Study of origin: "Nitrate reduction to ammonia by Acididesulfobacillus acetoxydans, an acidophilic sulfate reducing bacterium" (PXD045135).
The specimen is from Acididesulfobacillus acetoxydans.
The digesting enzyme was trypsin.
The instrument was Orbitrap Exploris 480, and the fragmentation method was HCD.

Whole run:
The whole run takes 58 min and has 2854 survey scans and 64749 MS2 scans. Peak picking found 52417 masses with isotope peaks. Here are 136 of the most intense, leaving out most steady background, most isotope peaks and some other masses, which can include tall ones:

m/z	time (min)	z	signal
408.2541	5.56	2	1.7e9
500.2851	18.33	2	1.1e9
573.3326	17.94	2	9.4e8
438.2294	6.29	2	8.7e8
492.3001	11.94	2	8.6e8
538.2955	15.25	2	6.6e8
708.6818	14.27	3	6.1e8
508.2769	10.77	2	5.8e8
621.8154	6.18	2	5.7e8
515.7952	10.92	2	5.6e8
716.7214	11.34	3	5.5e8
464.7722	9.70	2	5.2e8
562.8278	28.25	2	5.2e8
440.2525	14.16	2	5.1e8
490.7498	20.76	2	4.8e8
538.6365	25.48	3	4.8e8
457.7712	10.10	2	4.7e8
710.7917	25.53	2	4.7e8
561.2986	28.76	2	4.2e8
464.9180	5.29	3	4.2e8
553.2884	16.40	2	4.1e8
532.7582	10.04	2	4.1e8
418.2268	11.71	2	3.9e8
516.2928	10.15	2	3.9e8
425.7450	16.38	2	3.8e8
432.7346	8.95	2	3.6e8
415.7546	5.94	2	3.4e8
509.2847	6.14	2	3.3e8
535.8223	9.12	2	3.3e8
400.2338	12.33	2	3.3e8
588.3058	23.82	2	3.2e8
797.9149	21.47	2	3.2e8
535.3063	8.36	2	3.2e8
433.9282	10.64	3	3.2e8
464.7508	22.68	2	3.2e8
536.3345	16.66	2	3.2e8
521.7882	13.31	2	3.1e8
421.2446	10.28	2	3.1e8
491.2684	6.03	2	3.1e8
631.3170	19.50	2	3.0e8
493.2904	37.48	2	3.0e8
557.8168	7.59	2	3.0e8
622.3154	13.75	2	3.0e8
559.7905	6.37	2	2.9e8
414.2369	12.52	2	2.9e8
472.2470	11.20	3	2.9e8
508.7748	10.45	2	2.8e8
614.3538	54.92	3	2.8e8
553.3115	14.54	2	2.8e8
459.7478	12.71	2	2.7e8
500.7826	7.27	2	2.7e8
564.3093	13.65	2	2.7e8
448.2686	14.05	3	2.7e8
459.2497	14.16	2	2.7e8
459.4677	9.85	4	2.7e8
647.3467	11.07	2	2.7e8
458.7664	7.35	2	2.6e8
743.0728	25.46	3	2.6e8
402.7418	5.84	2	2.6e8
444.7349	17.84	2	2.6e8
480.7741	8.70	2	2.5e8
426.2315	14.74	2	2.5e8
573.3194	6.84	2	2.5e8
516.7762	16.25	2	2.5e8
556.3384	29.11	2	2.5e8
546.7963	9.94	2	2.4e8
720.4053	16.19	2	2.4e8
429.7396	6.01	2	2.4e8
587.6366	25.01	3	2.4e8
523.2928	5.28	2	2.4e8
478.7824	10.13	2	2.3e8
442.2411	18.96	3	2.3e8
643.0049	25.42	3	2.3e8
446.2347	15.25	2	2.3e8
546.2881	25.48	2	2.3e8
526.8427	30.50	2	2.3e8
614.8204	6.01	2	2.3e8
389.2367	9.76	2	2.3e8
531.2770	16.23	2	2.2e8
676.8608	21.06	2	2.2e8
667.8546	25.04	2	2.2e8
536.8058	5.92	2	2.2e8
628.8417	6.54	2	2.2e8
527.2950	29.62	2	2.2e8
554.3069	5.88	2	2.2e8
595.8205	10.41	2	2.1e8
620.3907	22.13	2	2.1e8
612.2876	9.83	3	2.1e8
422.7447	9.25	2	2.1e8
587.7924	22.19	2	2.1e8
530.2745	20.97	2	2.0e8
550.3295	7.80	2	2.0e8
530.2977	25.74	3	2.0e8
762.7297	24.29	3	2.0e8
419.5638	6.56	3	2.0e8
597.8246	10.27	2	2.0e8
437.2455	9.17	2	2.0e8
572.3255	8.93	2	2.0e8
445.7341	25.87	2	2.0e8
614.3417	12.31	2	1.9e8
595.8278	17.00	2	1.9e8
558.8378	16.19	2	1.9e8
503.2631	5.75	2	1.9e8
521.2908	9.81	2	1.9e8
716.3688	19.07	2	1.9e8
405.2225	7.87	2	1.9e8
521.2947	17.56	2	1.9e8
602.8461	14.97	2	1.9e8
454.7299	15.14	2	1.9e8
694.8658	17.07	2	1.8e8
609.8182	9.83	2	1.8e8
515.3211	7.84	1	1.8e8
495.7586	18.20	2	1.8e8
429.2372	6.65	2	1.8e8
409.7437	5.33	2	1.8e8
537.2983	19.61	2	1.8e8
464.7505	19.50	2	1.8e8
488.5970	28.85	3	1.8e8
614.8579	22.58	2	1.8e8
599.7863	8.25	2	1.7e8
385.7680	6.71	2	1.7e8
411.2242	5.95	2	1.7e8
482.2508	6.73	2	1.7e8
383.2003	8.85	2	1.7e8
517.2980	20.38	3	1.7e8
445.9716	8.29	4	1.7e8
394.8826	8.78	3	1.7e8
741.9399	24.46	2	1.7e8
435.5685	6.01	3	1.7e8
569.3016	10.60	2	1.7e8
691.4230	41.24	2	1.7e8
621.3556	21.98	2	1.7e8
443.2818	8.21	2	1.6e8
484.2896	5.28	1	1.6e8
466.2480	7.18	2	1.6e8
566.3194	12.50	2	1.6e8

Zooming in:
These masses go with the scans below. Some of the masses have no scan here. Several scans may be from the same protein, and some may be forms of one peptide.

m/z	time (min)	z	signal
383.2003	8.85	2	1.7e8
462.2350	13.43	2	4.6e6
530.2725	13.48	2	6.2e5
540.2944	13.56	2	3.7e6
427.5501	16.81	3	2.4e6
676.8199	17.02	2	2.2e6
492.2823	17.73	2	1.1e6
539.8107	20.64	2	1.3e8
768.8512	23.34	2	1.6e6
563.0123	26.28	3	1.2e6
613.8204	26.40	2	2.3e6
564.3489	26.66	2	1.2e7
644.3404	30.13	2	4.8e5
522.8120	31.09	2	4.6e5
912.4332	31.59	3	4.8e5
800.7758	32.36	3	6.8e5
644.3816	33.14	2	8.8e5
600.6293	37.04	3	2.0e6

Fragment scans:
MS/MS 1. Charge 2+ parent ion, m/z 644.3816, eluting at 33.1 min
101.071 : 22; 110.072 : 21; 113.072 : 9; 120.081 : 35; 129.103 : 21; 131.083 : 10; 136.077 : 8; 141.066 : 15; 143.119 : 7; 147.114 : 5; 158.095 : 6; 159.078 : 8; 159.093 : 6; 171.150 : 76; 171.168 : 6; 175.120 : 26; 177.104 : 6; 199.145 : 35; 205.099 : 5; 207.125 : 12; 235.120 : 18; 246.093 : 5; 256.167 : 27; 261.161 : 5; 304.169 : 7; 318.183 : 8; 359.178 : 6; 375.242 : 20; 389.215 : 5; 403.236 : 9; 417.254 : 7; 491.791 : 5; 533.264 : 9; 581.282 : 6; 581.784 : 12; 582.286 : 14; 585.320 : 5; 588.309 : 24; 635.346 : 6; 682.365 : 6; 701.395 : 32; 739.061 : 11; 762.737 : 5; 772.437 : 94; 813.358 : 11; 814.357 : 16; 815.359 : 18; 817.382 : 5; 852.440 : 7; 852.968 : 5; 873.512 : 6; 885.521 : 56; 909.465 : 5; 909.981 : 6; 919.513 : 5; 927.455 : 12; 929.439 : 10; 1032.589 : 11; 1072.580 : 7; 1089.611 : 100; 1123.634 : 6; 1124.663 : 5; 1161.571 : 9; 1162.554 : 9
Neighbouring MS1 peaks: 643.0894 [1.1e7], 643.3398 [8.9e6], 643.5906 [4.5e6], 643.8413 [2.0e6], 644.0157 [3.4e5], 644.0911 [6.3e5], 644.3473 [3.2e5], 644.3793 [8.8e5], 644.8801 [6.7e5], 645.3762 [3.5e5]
First choice: VVGFIALNAIDR
Confidence in the match: secure, 99%
Matched peaks: 120.081 = immonium F | 158.095 = y(1)-NH3 | 171.150 = a(2) | 175.120 = y(1) | 177.104 = int GF-CO | 199.145 = b(2) | 205.099 = int GF | 256.167 = b(3) | 261.161 = int FI | 304.169 = int VGF | 318.183 = int GFI | 375.242 = a(4) | 403.236 = b(4) | 417.254 = int VGFI | 588.309 = y(5) | 701.395 = y(6) | 772.437 = y(7) | 885.521 = b(9) | 1032.589 = y(9) | 1072.580 = y(10)-NH3 | 1089.611 = y(10)

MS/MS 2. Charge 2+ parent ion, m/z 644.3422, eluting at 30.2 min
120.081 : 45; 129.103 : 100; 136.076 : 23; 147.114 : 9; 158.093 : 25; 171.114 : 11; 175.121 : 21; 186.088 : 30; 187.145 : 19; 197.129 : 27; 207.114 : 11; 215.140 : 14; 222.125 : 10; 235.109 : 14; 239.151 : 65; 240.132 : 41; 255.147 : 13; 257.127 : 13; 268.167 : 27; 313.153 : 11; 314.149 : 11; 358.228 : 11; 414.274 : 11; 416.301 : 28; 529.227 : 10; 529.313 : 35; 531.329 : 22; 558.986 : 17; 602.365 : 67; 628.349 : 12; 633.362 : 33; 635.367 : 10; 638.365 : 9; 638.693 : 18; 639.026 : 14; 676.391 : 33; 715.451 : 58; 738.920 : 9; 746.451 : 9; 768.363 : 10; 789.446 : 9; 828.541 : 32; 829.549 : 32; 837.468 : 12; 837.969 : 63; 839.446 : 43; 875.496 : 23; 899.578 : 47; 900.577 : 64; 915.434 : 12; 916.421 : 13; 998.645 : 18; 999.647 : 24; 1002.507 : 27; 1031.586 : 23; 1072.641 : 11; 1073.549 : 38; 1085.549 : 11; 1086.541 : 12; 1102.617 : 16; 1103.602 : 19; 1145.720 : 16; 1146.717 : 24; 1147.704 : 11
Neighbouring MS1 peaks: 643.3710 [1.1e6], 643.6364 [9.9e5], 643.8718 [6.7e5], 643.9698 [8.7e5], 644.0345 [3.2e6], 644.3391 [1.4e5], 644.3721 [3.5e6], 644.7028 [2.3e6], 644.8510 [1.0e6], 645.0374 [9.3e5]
First choice: LTAYYFPLGSR
Confidence in the match: secure, 99%
Matched peaks: 120.081 = immonium F | 136.076 = immonium Y | 158.093 = y(1)-NH3 | 175.121 = y(1) | 187.145 = a(2) | 197.129 = b(2)-H2O | 215.140 = b(2) | 268.167 = b(3)-H2O | 529.313 = y(5) | 839.446 = y(7) | 1002.507 = y(8) | 1073.549 = y(9)
Probable second peptide in the scan: QKPTNSEFVALLADKLR, 3+, precursor 644.03. Ions: 416.301 = y(3) | 531.329 = y(4) | 602.365 = y(5) | 715.451 = y(6) | 828.541 = y(7) | 899.578 = y(8) | 998.645 = y(9)

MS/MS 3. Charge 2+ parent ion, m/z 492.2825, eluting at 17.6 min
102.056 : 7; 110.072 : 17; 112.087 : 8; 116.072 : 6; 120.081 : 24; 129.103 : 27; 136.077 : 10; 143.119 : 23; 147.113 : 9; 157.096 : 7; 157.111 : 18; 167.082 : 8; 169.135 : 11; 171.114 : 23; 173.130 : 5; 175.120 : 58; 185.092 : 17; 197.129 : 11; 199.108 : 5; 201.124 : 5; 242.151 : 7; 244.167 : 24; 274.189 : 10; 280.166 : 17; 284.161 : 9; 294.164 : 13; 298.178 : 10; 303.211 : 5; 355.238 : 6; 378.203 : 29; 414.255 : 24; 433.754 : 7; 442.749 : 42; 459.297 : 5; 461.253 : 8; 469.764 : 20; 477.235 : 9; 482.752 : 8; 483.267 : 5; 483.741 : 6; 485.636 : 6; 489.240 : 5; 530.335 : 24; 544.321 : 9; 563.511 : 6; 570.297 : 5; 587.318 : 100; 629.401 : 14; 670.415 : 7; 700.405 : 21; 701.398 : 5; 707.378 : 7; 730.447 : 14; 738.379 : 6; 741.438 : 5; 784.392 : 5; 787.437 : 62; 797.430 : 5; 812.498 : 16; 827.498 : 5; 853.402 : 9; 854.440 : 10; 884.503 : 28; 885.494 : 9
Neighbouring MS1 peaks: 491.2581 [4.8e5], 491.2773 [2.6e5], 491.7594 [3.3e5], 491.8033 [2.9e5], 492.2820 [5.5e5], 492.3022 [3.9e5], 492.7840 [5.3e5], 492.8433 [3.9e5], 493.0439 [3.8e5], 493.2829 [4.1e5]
First choice: VPSLPSEVR
Confidence in the match: secure, 99%
Matched peaks: 102.056 = immonium E | 112.087 = immonium R-NH3 | 157.111 = y(1)-H2O | 169.135 = a(2) | 175.120 = y(1) | 197.129 = b(2) | 274.189 = y(2) | 280.166 = int PSL-H2O | 284.161 = b(3) | 294.164 = y(5)(2+) | 298.178 = int PSL | 442.749 = y(8)(2+) | 570.297 = y(5)-NH3 | 587.318 = y(5) | 700.405 = y(6) | 787.437 = y(7)

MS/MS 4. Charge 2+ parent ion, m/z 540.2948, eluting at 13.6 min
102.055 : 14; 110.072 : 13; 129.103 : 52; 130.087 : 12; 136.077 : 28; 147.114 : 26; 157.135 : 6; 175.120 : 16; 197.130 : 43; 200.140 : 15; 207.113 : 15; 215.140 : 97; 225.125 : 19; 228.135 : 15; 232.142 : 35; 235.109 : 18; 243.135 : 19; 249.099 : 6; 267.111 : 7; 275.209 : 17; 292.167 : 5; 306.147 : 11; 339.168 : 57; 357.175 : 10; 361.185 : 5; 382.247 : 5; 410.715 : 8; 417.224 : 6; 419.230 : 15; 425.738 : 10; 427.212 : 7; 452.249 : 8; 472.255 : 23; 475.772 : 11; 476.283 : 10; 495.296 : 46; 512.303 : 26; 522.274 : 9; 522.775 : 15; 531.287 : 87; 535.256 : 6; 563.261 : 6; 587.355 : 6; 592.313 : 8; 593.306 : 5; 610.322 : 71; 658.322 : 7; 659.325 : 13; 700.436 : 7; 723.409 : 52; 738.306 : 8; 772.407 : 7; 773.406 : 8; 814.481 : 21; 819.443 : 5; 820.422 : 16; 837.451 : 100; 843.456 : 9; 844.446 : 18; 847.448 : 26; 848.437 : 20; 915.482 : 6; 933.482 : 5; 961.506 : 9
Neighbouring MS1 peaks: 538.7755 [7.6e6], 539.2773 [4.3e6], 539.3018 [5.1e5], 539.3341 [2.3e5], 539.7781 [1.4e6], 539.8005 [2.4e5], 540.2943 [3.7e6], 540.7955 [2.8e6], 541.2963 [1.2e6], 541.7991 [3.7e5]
First choice: ELNLDGYKK
Confidence in the match: secure, 99%
Matched peaks: 102.055 = a(1) | 129.103 = y(1)-H2O | 130.087 = y(1)-NH3 | 136.077 = immonium Y | 147.114 = y(1) | 200.140 = int LN-CO | 215.140 = a(2) | 225.125 = b(2)-H2O | 228.135 = int LN | 243.135 = b(2) | 275.209 = y(2) | 292.167 = int YK | 339.168 = b(3)-H2O | 357.175 = b(3) | 410.715 = y(7)-NH3(2+) | 419.230 = y(7)(2+) | 452.249 = b(4)-H2O | 475.772 = y(8)(2+) | 495.296 = y(4) | 531.287 = prec-H2O(2+) | 592.313 = y(5)-H2O | 610.322 = y(5) | 723.409 = y(6) | 819.443 = y(7)-H2O | 820.422 = y(7)-NH3 | 837.451 = y(7) | 933.482 = b(8)

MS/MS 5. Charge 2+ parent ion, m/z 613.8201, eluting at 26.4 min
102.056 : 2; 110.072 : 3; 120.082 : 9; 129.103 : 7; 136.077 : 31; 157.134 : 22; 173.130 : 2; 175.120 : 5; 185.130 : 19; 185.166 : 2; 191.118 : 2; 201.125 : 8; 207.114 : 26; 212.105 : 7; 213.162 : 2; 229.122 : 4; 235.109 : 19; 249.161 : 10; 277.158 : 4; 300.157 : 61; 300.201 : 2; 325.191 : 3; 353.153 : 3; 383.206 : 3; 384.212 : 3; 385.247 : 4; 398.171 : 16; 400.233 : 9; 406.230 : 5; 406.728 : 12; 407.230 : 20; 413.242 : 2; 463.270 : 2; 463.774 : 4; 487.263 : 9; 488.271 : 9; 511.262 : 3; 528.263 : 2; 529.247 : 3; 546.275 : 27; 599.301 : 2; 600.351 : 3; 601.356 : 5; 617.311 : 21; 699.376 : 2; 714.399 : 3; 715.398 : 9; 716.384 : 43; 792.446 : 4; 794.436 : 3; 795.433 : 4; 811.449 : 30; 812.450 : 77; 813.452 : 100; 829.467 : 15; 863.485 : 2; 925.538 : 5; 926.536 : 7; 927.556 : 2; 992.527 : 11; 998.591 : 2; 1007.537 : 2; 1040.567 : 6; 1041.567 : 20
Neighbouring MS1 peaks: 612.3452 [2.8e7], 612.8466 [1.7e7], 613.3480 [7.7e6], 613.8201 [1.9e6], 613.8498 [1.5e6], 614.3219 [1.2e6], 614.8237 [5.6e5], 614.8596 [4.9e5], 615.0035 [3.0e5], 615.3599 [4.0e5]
First choice: SFYIVAPNGMK
Confidence in the match: secure, 99%
Matched peaks: 120.082 = immonium F | 129.103 = y(1)-H2O | 136.077 = immonium Y | 185.166 = int IV-CO | 207.114 = a(2) | 212.105 = int PN | 213.162 = int IV | 235.109 = b(2) | 249.161 = int YI-CO | 277.158 = int YI | 398.171 = b(3) | 406.728 = y(8)-NH3(2+) | 511.262 = b(4) | 529.247 = y(5)-NH3 | 546.275 = y(5) | 617.311 = y(6) | 716.384 = y(7) | 812.450 = y(8)-NH3 | 829.467 = y(8) | 992.527 = y(9)
Probable second peptide in the scan: ALDLPNLSPGAR, 2+, precursor 612.35. Ions: 175.120 = y(1) | 185.130 = b(2) | 300.157 = b(3) | 400.233 = y(4) | 413.242 = b(4) | 487.263 = y(5) | 600.351 = y(6) | 714.399 = y(7) | 811.449 = y(8)

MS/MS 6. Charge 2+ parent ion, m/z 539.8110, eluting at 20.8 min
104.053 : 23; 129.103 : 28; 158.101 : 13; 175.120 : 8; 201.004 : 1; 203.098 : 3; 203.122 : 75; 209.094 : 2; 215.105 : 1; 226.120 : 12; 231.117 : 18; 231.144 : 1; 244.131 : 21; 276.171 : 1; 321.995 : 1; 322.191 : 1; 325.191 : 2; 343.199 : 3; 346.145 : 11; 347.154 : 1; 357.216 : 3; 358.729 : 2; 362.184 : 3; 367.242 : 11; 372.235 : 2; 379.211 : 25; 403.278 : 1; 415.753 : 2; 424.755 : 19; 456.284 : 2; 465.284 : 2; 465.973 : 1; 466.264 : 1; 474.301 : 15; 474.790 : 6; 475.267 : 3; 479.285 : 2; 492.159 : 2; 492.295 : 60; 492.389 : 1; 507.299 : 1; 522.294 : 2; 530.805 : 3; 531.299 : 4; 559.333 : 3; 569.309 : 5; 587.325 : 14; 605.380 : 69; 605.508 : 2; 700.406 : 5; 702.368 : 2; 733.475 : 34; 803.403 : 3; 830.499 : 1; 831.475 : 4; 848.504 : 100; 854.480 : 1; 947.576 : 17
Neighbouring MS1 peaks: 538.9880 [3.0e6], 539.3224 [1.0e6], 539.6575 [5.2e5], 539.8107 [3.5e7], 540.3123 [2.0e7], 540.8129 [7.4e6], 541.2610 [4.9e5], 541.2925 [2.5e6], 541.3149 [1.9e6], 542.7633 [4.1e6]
First choice: MVDKIIGFR
Confidence in the match: secure, 99%
Matched peaks: 104.053 = immonium M | 175.120 = y(1) | 203.122 = a(2) | 215.105 = int VD | 231.117 = b(2) | 244.131 = int DK | 322.191 = y(2) | 343.199 = int VDK | 346.145 = b(3) | 357.216 = int DKI | 358.729 = y(6)-NH3(2+) | 362.184 = y(3)-NH3 | 367.242 = y(6)(2+) | 379.211 = y(3) | 415.753 = y(7)-H2O(2+) | 424.755 = y(7)(2+) | 456.284 = int VDKI | 465.284 = y(8)-H2O(2+) | 475.267 = y(4)-NH3 | 492.295 = y(4) | 530.805 = prec-H2O(2+) | 531.299 = prec-NH3(2+) | 559.333 = a(5) | 569.309 = b(5)-H2O | 587.325 = b(5) | 605.380 = y(5) | 700.406 = b(6) | 733.475 = y(6) | 830.499 = y(7)-H2O | 831.475 = y(7)-NH3 | 848.504 = y(7) | 947.576 = y(8)

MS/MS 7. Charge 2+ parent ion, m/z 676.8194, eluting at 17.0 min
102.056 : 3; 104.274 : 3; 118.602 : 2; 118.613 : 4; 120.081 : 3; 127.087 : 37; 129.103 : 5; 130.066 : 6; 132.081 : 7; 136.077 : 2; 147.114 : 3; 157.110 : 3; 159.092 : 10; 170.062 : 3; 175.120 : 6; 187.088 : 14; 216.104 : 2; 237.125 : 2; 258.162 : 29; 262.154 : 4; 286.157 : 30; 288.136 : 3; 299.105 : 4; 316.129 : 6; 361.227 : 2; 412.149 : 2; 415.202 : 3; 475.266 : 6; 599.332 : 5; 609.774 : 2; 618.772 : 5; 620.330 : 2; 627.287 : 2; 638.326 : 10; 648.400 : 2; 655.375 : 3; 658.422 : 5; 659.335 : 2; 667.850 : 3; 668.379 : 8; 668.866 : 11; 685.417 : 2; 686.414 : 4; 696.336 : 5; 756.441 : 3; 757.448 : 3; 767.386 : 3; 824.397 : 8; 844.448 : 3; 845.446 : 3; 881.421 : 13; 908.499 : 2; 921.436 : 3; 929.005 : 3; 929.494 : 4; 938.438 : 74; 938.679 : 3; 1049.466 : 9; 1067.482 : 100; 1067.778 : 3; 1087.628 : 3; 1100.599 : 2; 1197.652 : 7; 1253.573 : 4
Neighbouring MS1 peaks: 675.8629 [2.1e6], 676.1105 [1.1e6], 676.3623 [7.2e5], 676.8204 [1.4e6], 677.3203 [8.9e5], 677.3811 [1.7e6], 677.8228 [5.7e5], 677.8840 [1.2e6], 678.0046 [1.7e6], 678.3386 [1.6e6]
First choice: VWEGGGEYNVSR
Confidence in the match: secure, 99%
Matched peaks: 102.056 = immonium E | 136.077 = immonium Y | 157.110 = y(1)-H2O | 159.092 = immonium W | 175.120 = y(1) | 258.162 = a(2) | 262.154 = y(2) | 286.157 = b(2) | 361.227 = y(3) | 415.202 = b(3) | 475.266 = y(4) | 618.772 = y(11)-NH3(2+) | 627.287 = y(11)(2+) | 638.326 = y(5) | 824.397 = y(7) | 881.421 = y(8) | 938.438 = y(9) | 1049.466 = y(10)-H2O | 1067.482 = y(10) | 1253.573 = y(11)

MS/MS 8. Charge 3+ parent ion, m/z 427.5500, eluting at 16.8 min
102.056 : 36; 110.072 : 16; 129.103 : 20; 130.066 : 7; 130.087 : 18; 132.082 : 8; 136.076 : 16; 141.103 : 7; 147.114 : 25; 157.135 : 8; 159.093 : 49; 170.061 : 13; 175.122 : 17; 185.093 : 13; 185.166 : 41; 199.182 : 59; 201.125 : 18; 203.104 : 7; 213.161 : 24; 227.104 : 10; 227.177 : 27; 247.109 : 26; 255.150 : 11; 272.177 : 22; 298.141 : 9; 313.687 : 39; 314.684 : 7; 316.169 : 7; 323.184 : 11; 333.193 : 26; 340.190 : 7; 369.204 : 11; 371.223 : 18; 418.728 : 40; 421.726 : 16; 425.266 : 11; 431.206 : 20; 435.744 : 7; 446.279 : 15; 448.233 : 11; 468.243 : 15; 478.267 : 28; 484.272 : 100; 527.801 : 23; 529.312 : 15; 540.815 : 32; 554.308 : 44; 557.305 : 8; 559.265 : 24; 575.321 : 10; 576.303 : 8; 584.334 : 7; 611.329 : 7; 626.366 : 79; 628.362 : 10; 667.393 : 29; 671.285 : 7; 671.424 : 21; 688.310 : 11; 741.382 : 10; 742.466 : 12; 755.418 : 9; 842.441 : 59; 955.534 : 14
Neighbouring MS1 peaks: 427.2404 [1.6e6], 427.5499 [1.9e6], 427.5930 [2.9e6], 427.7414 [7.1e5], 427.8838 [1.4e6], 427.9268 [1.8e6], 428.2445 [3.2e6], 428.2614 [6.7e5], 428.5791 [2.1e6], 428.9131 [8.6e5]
First choice: EYRQEELWK
Confidence in the match: secure, 99%
Matched peaks: 102.056 = a(1) | 129.103 = y(1)-H2O | 130.087 = y(1)-NH3 | 136.076 = immonium Y | 147.114 = y(1) | 159.093 = immonium W | 316.169 = y(2)-NH3 | 333.193 = y(2) | 431.206 = b(3)-H2O | 446.279 = y(3) | 448.233 = int YRQ | 557.305 = y(4)-H2O | 559.265 = b(4)-H2O | 575.321 = y(4) | 576.303 = y(8)(2+) | 688.310 = b(5)-H2O

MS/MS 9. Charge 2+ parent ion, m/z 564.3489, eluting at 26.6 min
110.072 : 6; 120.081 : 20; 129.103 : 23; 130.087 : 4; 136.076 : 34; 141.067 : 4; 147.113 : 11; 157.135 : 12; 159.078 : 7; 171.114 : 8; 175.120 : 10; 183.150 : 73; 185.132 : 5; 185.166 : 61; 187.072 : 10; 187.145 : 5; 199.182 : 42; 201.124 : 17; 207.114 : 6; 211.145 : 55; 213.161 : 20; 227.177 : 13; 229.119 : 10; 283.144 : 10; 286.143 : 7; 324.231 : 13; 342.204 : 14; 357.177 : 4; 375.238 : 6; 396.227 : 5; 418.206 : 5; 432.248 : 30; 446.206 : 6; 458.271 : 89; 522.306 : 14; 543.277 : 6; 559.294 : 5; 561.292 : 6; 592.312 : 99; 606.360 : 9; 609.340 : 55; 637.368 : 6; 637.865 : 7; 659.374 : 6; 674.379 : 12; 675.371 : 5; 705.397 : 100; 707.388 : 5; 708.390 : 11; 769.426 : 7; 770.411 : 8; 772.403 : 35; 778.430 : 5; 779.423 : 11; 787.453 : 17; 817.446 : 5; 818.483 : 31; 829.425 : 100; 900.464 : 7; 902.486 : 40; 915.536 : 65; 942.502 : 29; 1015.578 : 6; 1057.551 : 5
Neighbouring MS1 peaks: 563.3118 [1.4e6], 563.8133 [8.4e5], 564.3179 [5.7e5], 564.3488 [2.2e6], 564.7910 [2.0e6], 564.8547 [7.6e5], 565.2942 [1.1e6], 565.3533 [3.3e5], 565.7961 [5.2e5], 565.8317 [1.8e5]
First choice: VLPILPNAYK
Confidence in the match: secure, 99%
Matched peaks: 129.103 = y(1)-H2O | 130.087 = y(1)-NH3 | 136.076 = immonium Y | 147.113 = y(1) | 185.166 = a(2) | 213.161 = b(2) | 283.144 = int PNA | 324.231 = int LPI | 396.227 = int LPNA | 446.206 = int PNAY | 458.271 = y(8)(2+) | 592.312 = y(5) | 606.360 = int PILPNA | 705.397 = y(6) | 818.483 = y(7) | 915.536 = y(8)
Probable second peptide in the scan: ADLGYSFISR, 2+, precursor 564.79. Ions: 175.120 = y(1) | 187.072 = b(2) | 357.177 = b(4) | 375.238 = y(3) | 522.306 = y(4) | 609.340 = y(5) | 772.403 = y(6) | 829.425 = y(7)

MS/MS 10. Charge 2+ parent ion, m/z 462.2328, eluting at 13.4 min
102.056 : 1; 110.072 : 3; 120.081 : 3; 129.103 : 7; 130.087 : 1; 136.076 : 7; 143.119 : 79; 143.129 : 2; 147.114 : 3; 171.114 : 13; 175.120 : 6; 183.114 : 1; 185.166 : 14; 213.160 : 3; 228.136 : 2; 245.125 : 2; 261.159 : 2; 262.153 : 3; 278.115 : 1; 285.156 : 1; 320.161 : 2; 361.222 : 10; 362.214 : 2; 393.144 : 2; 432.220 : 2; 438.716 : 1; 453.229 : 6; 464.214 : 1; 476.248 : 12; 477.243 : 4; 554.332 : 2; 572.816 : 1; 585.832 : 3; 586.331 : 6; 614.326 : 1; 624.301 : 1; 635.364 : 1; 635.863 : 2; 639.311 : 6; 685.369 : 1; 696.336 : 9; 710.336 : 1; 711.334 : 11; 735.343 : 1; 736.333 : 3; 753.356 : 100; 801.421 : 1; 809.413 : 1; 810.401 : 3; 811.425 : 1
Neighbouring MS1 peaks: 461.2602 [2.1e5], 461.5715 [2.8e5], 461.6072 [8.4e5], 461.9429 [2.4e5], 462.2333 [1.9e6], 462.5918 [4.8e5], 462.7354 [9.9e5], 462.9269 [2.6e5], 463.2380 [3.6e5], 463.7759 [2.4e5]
First choice: GIGGYDVSR
Confidence in the match: probable, 90%
Matched peaks: 136.076 = immonium Y | 143.119 = a(2) | 171.114 = b(2) | 175.120 = y(1) | 228.136 = b(3) | 245.125 = y(2)-NH3 | 262.153 = y(2) | 278.115 = int GGY | 285.156 = b(4) | 320.161 = y(5)(2+) | 361.222 = y(3) | 393.144 = int GGYD | 453.229 = prec-H2O(2+) | 476.248 = y(4) | 639.311 = y(5) | 696.336 = y(6) | 735.343 = y(7)-H2O | 736.333 = y(7)-NH3 | 753.356 = y(7)

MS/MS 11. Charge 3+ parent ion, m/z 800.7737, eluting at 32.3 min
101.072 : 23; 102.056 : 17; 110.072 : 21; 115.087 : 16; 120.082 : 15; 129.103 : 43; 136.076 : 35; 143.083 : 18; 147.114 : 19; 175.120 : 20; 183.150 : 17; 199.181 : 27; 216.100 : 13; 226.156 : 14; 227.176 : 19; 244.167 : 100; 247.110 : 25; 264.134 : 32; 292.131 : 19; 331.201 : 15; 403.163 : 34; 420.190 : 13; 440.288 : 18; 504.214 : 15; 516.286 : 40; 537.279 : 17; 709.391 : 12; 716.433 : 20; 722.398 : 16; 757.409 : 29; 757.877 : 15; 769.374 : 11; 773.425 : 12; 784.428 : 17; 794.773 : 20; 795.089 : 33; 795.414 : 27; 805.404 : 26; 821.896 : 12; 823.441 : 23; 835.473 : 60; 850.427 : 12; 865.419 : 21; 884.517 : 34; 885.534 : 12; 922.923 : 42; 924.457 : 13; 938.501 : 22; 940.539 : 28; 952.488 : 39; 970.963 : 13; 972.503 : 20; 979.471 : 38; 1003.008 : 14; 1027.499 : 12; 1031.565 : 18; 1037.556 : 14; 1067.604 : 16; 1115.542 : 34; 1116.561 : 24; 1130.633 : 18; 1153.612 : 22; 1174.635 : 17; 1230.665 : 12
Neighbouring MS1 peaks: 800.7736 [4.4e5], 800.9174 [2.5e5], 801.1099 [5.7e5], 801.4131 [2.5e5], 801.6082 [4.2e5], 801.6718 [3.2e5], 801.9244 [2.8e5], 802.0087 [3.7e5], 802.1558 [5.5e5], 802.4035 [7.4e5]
First choice: QYQTPIPVSVLHVTYAYPVPK
Confidence in the match: secure, 99%
Matched peaks: 101.072 = a(1) | 110.072 = immonium H | 129.103 = y(1)-H2O | 136.076 = immonium Y | 147.114 = y(1) | 226.156 = y(2)-H2O | 244.167 = y(2) | 264.134 = a(2) | 292.131 = b(2) | 403.163 = b(3)-NH3 | 420.190 = b(3) | 440.288 = y(4) | 504.214 = b(4)-NH3 | 773.425 = b(14)-H2O(2+) | 794.773 = prec-H2O(3+) | 795.089 = prec-NH3(3+) | 835.473 = y(15)(2+) | 938.501 = y(8) | 940.539 = y(17)(2+) | 972.503 = b(17)-NH3(2+) | 1174.635 = y(10)
Probable second peptide in the scan: LIVKDFPAM[+15.9949]VIIDSEGNNLYETGKAQYR, 4+, precursor 800.92. Ions: 175.120 = y(1) | 227.176 = b(2) | 537.279 = y(4) | 716.433 = b(6) | 722.398 = y(6) | 823.441 = y(7) | 952.488 = y(8) | 1031.565 = b(9) | 1130.633 = b(10)

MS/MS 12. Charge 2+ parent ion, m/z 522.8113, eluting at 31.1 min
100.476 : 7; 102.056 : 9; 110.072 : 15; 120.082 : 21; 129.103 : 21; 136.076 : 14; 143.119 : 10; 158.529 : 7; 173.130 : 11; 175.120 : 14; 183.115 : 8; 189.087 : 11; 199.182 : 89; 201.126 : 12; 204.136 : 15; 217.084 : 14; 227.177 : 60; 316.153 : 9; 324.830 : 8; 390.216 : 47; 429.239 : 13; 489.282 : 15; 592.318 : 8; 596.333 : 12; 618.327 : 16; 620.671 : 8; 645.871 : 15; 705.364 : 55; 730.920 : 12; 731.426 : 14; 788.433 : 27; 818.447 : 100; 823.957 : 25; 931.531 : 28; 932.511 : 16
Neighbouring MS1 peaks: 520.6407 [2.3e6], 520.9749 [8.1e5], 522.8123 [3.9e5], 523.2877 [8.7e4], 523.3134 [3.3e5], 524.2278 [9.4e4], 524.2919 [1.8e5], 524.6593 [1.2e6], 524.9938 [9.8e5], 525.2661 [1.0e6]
First choice: ILLSEVWGK
Confidence in the match: secure, 99%
Matched peaks: 102.056 = immonium E | 129.103 = y(1)-H2O | 173.130 = int LS-CO | 183.115 = int LS-H2O | 189.087 = int SE-CO | 199.182 = a(2) | 201.126 = int LS | 204.136 = y(2) | 217.084 = int SE | 227.177 = b(2) | 316.153 = int SEV | 390.216 = y(3) | 429.239 = int LSEV | 489.282 = y(4) | 618.327 = y(5) | 705.364 = y(6) | 818.447 = y(7) | 931.531 = y(8)

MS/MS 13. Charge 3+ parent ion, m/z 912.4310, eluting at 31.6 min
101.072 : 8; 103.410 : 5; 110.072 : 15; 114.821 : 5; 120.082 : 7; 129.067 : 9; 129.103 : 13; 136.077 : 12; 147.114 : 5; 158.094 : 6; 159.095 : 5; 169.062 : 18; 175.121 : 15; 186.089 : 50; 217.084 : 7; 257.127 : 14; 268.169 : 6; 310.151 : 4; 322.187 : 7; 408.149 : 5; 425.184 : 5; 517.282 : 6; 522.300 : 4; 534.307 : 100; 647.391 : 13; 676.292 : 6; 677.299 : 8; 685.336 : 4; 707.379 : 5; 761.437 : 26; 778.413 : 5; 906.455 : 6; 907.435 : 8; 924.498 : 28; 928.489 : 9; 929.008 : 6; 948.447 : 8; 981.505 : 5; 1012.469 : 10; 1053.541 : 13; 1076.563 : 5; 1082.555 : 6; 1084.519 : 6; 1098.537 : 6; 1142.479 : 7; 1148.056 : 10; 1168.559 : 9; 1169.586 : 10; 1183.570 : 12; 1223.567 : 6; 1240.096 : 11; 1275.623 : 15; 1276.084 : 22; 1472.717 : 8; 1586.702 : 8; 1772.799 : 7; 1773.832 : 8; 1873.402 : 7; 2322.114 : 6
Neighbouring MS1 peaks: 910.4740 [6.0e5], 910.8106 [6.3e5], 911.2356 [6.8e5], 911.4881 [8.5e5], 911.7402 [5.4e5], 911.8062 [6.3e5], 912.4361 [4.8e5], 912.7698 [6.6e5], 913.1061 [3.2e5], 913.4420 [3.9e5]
First choice: GQANAVTAHLWDSDTDEYNIPYVR
Confidence in the match: probable, 90%
Matched peaks: 101.072 = immonium Q | 110.072 = immonium H | 136.077 = immonium Y | 158.094 = a(2) | 159.095 = immonium W | 169.062 = b(2)-NH3 | 175.121 = y(1) | 186.089 = b(2) | 217.084 = int DT | 257.127 = b(3) | 310.151 = int TAH | 322.187 = int AHL | 425.184 = b(5)-NH3 | 517.282 = y(4)-NH3 | 534.307 = y(4) | 647.391 = y(5) | 761.437 = y(6) | 924.498 = y(7) | 1053.541 = y(8) | 1168.559 = y(9) | 1240.096 = y(21)(2+) | 1275.623 = y(22)(2+) | 1586.702 = y(13) | 1772.799 = y(14)

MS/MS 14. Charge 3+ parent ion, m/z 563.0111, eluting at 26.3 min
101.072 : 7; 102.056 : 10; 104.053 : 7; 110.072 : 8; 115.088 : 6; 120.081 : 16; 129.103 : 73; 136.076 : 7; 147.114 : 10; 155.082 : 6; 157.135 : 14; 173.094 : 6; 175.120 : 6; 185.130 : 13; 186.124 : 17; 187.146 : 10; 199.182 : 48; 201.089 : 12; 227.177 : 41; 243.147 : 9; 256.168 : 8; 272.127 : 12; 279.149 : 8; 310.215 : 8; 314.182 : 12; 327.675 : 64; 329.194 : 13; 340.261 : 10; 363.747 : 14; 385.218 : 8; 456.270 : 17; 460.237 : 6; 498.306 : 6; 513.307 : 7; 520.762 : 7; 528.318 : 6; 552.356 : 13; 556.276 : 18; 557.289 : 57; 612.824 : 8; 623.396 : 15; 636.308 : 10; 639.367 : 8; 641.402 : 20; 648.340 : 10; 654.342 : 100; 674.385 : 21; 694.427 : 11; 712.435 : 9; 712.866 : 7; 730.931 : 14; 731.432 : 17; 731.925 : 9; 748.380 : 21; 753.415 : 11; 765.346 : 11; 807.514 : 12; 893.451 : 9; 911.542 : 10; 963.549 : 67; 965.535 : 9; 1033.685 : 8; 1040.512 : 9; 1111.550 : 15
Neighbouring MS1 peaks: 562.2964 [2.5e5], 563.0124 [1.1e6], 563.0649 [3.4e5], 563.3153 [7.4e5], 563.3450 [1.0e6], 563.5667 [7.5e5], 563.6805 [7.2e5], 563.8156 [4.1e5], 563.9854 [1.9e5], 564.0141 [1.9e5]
First choice: LLLAAGGKPIVPPMPGR
Confidence in the match: secure, 99%
Matched peaks: 104.053 = immonium M | 155.082 = int PG | 157.135 = int LA-CO | 175.120 = y(1) | 185.130 = int LA | 186.124 = int GK | 199.182 = a(2) | 227.177 = b(2) | 243.147 = int GGK | 256.168 = int LAA | 279.149 = y(5)(2+) | 310.215 = int PIV | 314.182 = int AGGK | 327.675 = y(6)(2+) | 329.194 = y(3) | 340.261 = b(3) | 460.237 = y(4) | 557.289 = y(5) | 654.342 = y(6) | 674.385 = y(14)(2+) | 730.931 = y(15)(2+) | 731.432 = y(15)(2+) iso1 | 753.415 = y(7) | 963.549 = y(9) | 1033.685 = b(11)
Probable second peptide in the scan: IKKEAAIAEAIAFKETEMQK, 4+, precursor 563.06. Ions: 147.114 = y(1) | 636.308 = y(5) | 641.402 = b(6) | 765.346 = y(6) | 1040.512 = y(8) | 1111.550 = y(9)

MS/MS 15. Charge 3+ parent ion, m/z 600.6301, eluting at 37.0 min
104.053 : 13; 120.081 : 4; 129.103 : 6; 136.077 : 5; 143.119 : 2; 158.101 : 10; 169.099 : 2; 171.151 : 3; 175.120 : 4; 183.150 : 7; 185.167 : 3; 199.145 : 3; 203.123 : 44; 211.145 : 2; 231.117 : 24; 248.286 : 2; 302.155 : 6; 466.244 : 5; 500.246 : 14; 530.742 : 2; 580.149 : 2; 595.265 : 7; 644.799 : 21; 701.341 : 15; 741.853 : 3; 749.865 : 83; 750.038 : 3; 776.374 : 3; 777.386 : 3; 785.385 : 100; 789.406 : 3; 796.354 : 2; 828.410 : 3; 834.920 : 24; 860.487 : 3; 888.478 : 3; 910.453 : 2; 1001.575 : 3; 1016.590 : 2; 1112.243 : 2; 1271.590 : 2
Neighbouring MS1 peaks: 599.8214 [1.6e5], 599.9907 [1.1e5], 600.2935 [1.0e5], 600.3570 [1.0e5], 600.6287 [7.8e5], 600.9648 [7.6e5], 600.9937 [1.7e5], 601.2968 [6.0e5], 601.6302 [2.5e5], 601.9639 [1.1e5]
First choice: MVAPIVEELSNEYAGR with a sodium ion in place of a proton (+21.982 Da) (unlocalised)
Confidence in the match: probable, 90%
Matched peaks: 104.053 = immonium M | 136.077 = immonium Y | 169.099 = int AP | 175.120 = y(1) | 183.150 = int PI-CO | 203.123 = a(2) | 211.145 = int PI | 231.117 = b(2) | 302.155 = b(3) | 466.244 = y(4) | 500.246 = y(13)(3+) | 530.742 = y(9)(2+) | 595.265 = y(10)(2+) | 644.799 = y(11)(2+) | 701.341 = y(12)(2+) | 749.865 = y(13)(2+) | 776.374 = y(14)-H2O(2+) | 785.385 = y(14)(2+) | 834.920 = y(15)(2+)

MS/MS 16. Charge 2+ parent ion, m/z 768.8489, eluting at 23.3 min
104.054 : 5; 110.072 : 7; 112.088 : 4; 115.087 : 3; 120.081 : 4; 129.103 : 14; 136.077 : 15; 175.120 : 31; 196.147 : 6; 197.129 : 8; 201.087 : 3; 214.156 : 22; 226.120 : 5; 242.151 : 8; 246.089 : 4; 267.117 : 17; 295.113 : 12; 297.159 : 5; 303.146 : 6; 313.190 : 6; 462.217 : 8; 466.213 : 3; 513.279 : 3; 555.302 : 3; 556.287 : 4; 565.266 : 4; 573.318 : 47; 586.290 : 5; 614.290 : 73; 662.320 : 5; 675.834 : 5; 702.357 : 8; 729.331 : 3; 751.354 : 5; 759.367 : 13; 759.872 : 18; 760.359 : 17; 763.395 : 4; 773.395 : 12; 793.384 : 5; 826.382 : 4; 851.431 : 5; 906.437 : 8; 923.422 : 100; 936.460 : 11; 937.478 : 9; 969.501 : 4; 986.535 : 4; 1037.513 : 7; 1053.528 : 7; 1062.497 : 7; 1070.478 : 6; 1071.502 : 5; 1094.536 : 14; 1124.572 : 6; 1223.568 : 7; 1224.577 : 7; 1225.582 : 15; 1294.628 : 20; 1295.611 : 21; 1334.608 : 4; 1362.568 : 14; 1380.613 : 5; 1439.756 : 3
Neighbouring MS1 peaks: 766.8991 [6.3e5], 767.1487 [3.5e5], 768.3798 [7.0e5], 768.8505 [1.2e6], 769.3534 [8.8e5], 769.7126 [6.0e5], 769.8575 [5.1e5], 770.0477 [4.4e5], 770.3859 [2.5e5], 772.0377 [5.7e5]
First choice: MYYRPPDFYER
Confidence in the match: probable, 90%
Matched peaks: 104.054 = immonium M | 112.088 = immonium R-NH3 | 120.081 = immonium F | 136.077 = immonium Y | 175.120 = y(1) | 267.117 = a(2) | 295.113 = b(2) | 462.217 = y(7)(2+) | 614.290 = y(4) | 729.331 = y(5) | 826.382 = y(6) | 923.422 = b(7) | 1062.497 = y(8)-NH3 | 1070.478 = b(8) | 1224.577 = y(9)-H2O | 1225.582 = y(9)-NH3 | 1362.568 = b(10)
Probable second peptide in the scan: QIAEGTYAEPPFGR, 2+, precursor 768.38. Ions: 242.151 = b(2) | 313.190 = b(3) | 573.318 = y(5) | 702.357 = y(6) | 773.395 = y(7) | 936.460 = y(8) | 1037.513 = y(9) | 1094.536 = y(10) | 1223.568 = y(11)

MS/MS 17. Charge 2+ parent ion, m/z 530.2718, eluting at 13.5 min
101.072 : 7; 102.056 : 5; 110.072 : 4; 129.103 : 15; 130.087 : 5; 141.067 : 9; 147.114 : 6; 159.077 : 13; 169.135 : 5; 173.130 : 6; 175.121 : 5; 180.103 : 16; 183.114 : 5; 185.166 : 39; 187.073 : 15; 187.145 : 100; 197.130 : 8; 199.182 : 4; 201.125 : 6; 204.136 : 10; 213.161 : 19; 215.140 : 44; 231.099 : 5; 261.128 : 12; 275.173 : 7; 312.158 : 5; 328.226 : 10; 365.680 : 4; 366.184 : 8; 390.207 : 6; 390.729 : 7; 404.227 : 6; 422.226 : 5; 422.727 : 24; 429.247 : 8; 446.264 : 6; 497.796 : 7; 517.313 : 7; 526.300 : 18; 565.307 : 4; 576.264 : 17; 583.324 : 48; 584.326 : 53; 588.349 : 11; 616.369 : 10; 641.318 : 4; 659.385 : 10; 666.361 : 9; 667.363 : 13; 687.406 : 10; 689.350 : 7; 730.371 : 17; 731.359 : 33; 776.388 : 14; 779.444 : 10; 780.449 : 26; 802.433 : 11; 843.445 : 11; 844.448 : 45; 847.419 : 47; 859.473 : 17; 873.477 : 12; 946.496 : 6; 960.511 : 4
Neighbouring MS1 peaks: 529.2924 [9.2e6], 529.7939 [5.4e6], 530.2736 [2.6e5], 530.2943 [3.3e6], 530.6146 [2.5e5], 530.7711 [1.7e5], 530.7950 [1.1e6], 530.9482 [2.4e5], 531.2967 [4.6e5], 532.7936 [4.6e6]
First choice: GEADAGLGIEK
Confidence in the match: probable, 90%
Matched peaks: 102.056 = immonium E | 129.103 = y(1)-H2O | 130.087 = y(1)-NH3 | 147.114 = y(1) | 159.077 = a(2) | 187.073 = b(2) | 446.264 = y(4) | 616.369 = y(6) | 687.406 = y(7) | 802.433 = y(8) | 873.477 = y(9)
Probable second peptide in the scan: TILM[+15.9949]GPPGAGK, 2+, precursor 529.29. Ions: 204.136 = y(2) | 215.140 = b(2) | 275.173 = y(3) | 328.226 = b(3) | 429.247 = y(5) | 526.300 = y(6) | 583.324 = y(7) | 843.445 = y(9)

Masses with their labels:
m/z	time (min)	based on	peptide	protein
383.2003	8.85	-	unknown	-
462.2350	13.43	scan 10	GIGGYDVSR	DNA binding domain, excisionase (A0A8S0VVH0)
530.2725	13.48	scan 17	GEADAGLGIEK	DNA binding domain, excisionase (A0A8S0VVH0)
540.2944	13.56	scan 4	ELNLDGYKK	a variant or close relative of Carbohydrate kinase PfkB (A0A8S0WQG7)
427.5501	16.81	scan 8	EYRQEELWK	NADH-dependent phenylglyoxylate dehydrogenase subunit epsilon (A0A8S0X4C0)
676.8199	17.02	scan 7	VWEGGGEYNVSR	Carbohydrate kinase PfkB (A0A8S0WQG7)
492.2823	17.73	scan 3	VPSLPSEVR	Lipoprotein (A0A8S0W9P8)
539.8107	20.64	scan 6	MVDKIIGFR	Thioredoxin (A0A8S0WP64)
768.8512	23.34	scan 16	MYYRPPDFYER	NADH-dependent phenylglyoxylate dehydrogenase subunit epsilon (A0A8S0X4C0)
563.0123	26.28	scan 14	LLLAAGGKPIVPPMPGR	NADH-dependent phenylglyoxylate dehydrogenase subunit epsilon (A0A8S0X4C0)
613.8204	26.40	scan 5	SFYIVAPNGMK	Lipoprotein (A0A8S0W9P8)
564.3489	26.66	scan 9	VLPILPNAYK	NADH-dependent phenylglyoxylate dehydrogenase subunit epsilon (A0A8S0X4C0)
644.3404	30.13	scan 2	LTAYYFPLGSR	Lipoprotein (A0A8S0W9P8)
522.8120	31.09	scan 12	ILLSEVWGK	Transcription regulator YcdC, C-terminal (A0A8S0Y0C1)
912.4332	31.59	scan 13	GQANAVTAHLWDSDTDEYNIPYVR	DNA binding domain, excisionase (A0A8S0VVH0)
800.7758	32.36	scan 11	QYQTPIPVSVLHVTYAYPVPK	Lipoprotein (A0A8S0W9P8)
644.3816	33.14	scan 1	VVGFIALNAIDR	NADH-dependent phenylglyoxylate dehydrogenase subunit epsilon (A0A8S0X4C0)
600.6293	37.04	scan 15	MVAPIVEELSNEYAGR and a sodium ion in place of a proton (+21.982 Da), position not fixed by the fragments	Thioredoxin (A0A8S0WP64)

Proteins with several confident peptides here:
- Scans 1, 8, 9, 14 and 16: 5 peptides of NADH-dependent phenylglyoxylate dehydrogenase subunit epsilon (DEACI_1343, A0A8S0X4C0). These scans cover residues 57-67, 101-117, 288-297, 365-376 and 410-418 of its 426 residues.
- Scans 2, 3, 5 and 11: 4 peptides of Lipoprotein (DEACI_0822, A0A8S0W9P8). These scans cover residues 84-113 and 124-145 of its 282 residues.
- Scans 4 and 7: 2 peptides of Carbohydrate kinase PfkB (DEACI_3293, A0A8S0WQG7) or of its close relatives.
- Scans 6 and 15: 2 peptides of Thioredoxin (DEACI_2381, A0A8S0WP64). These scans cover residues 39-54 and 88-96 of its 109 residues.
- Scans 10, 13 and 17: 3 peptides of DNA binding domain, excisionase (DEACI_0085, A0A8S0VVH0). These scans cover residues 126-149, 239-249 and 299-307 of its 315 residues.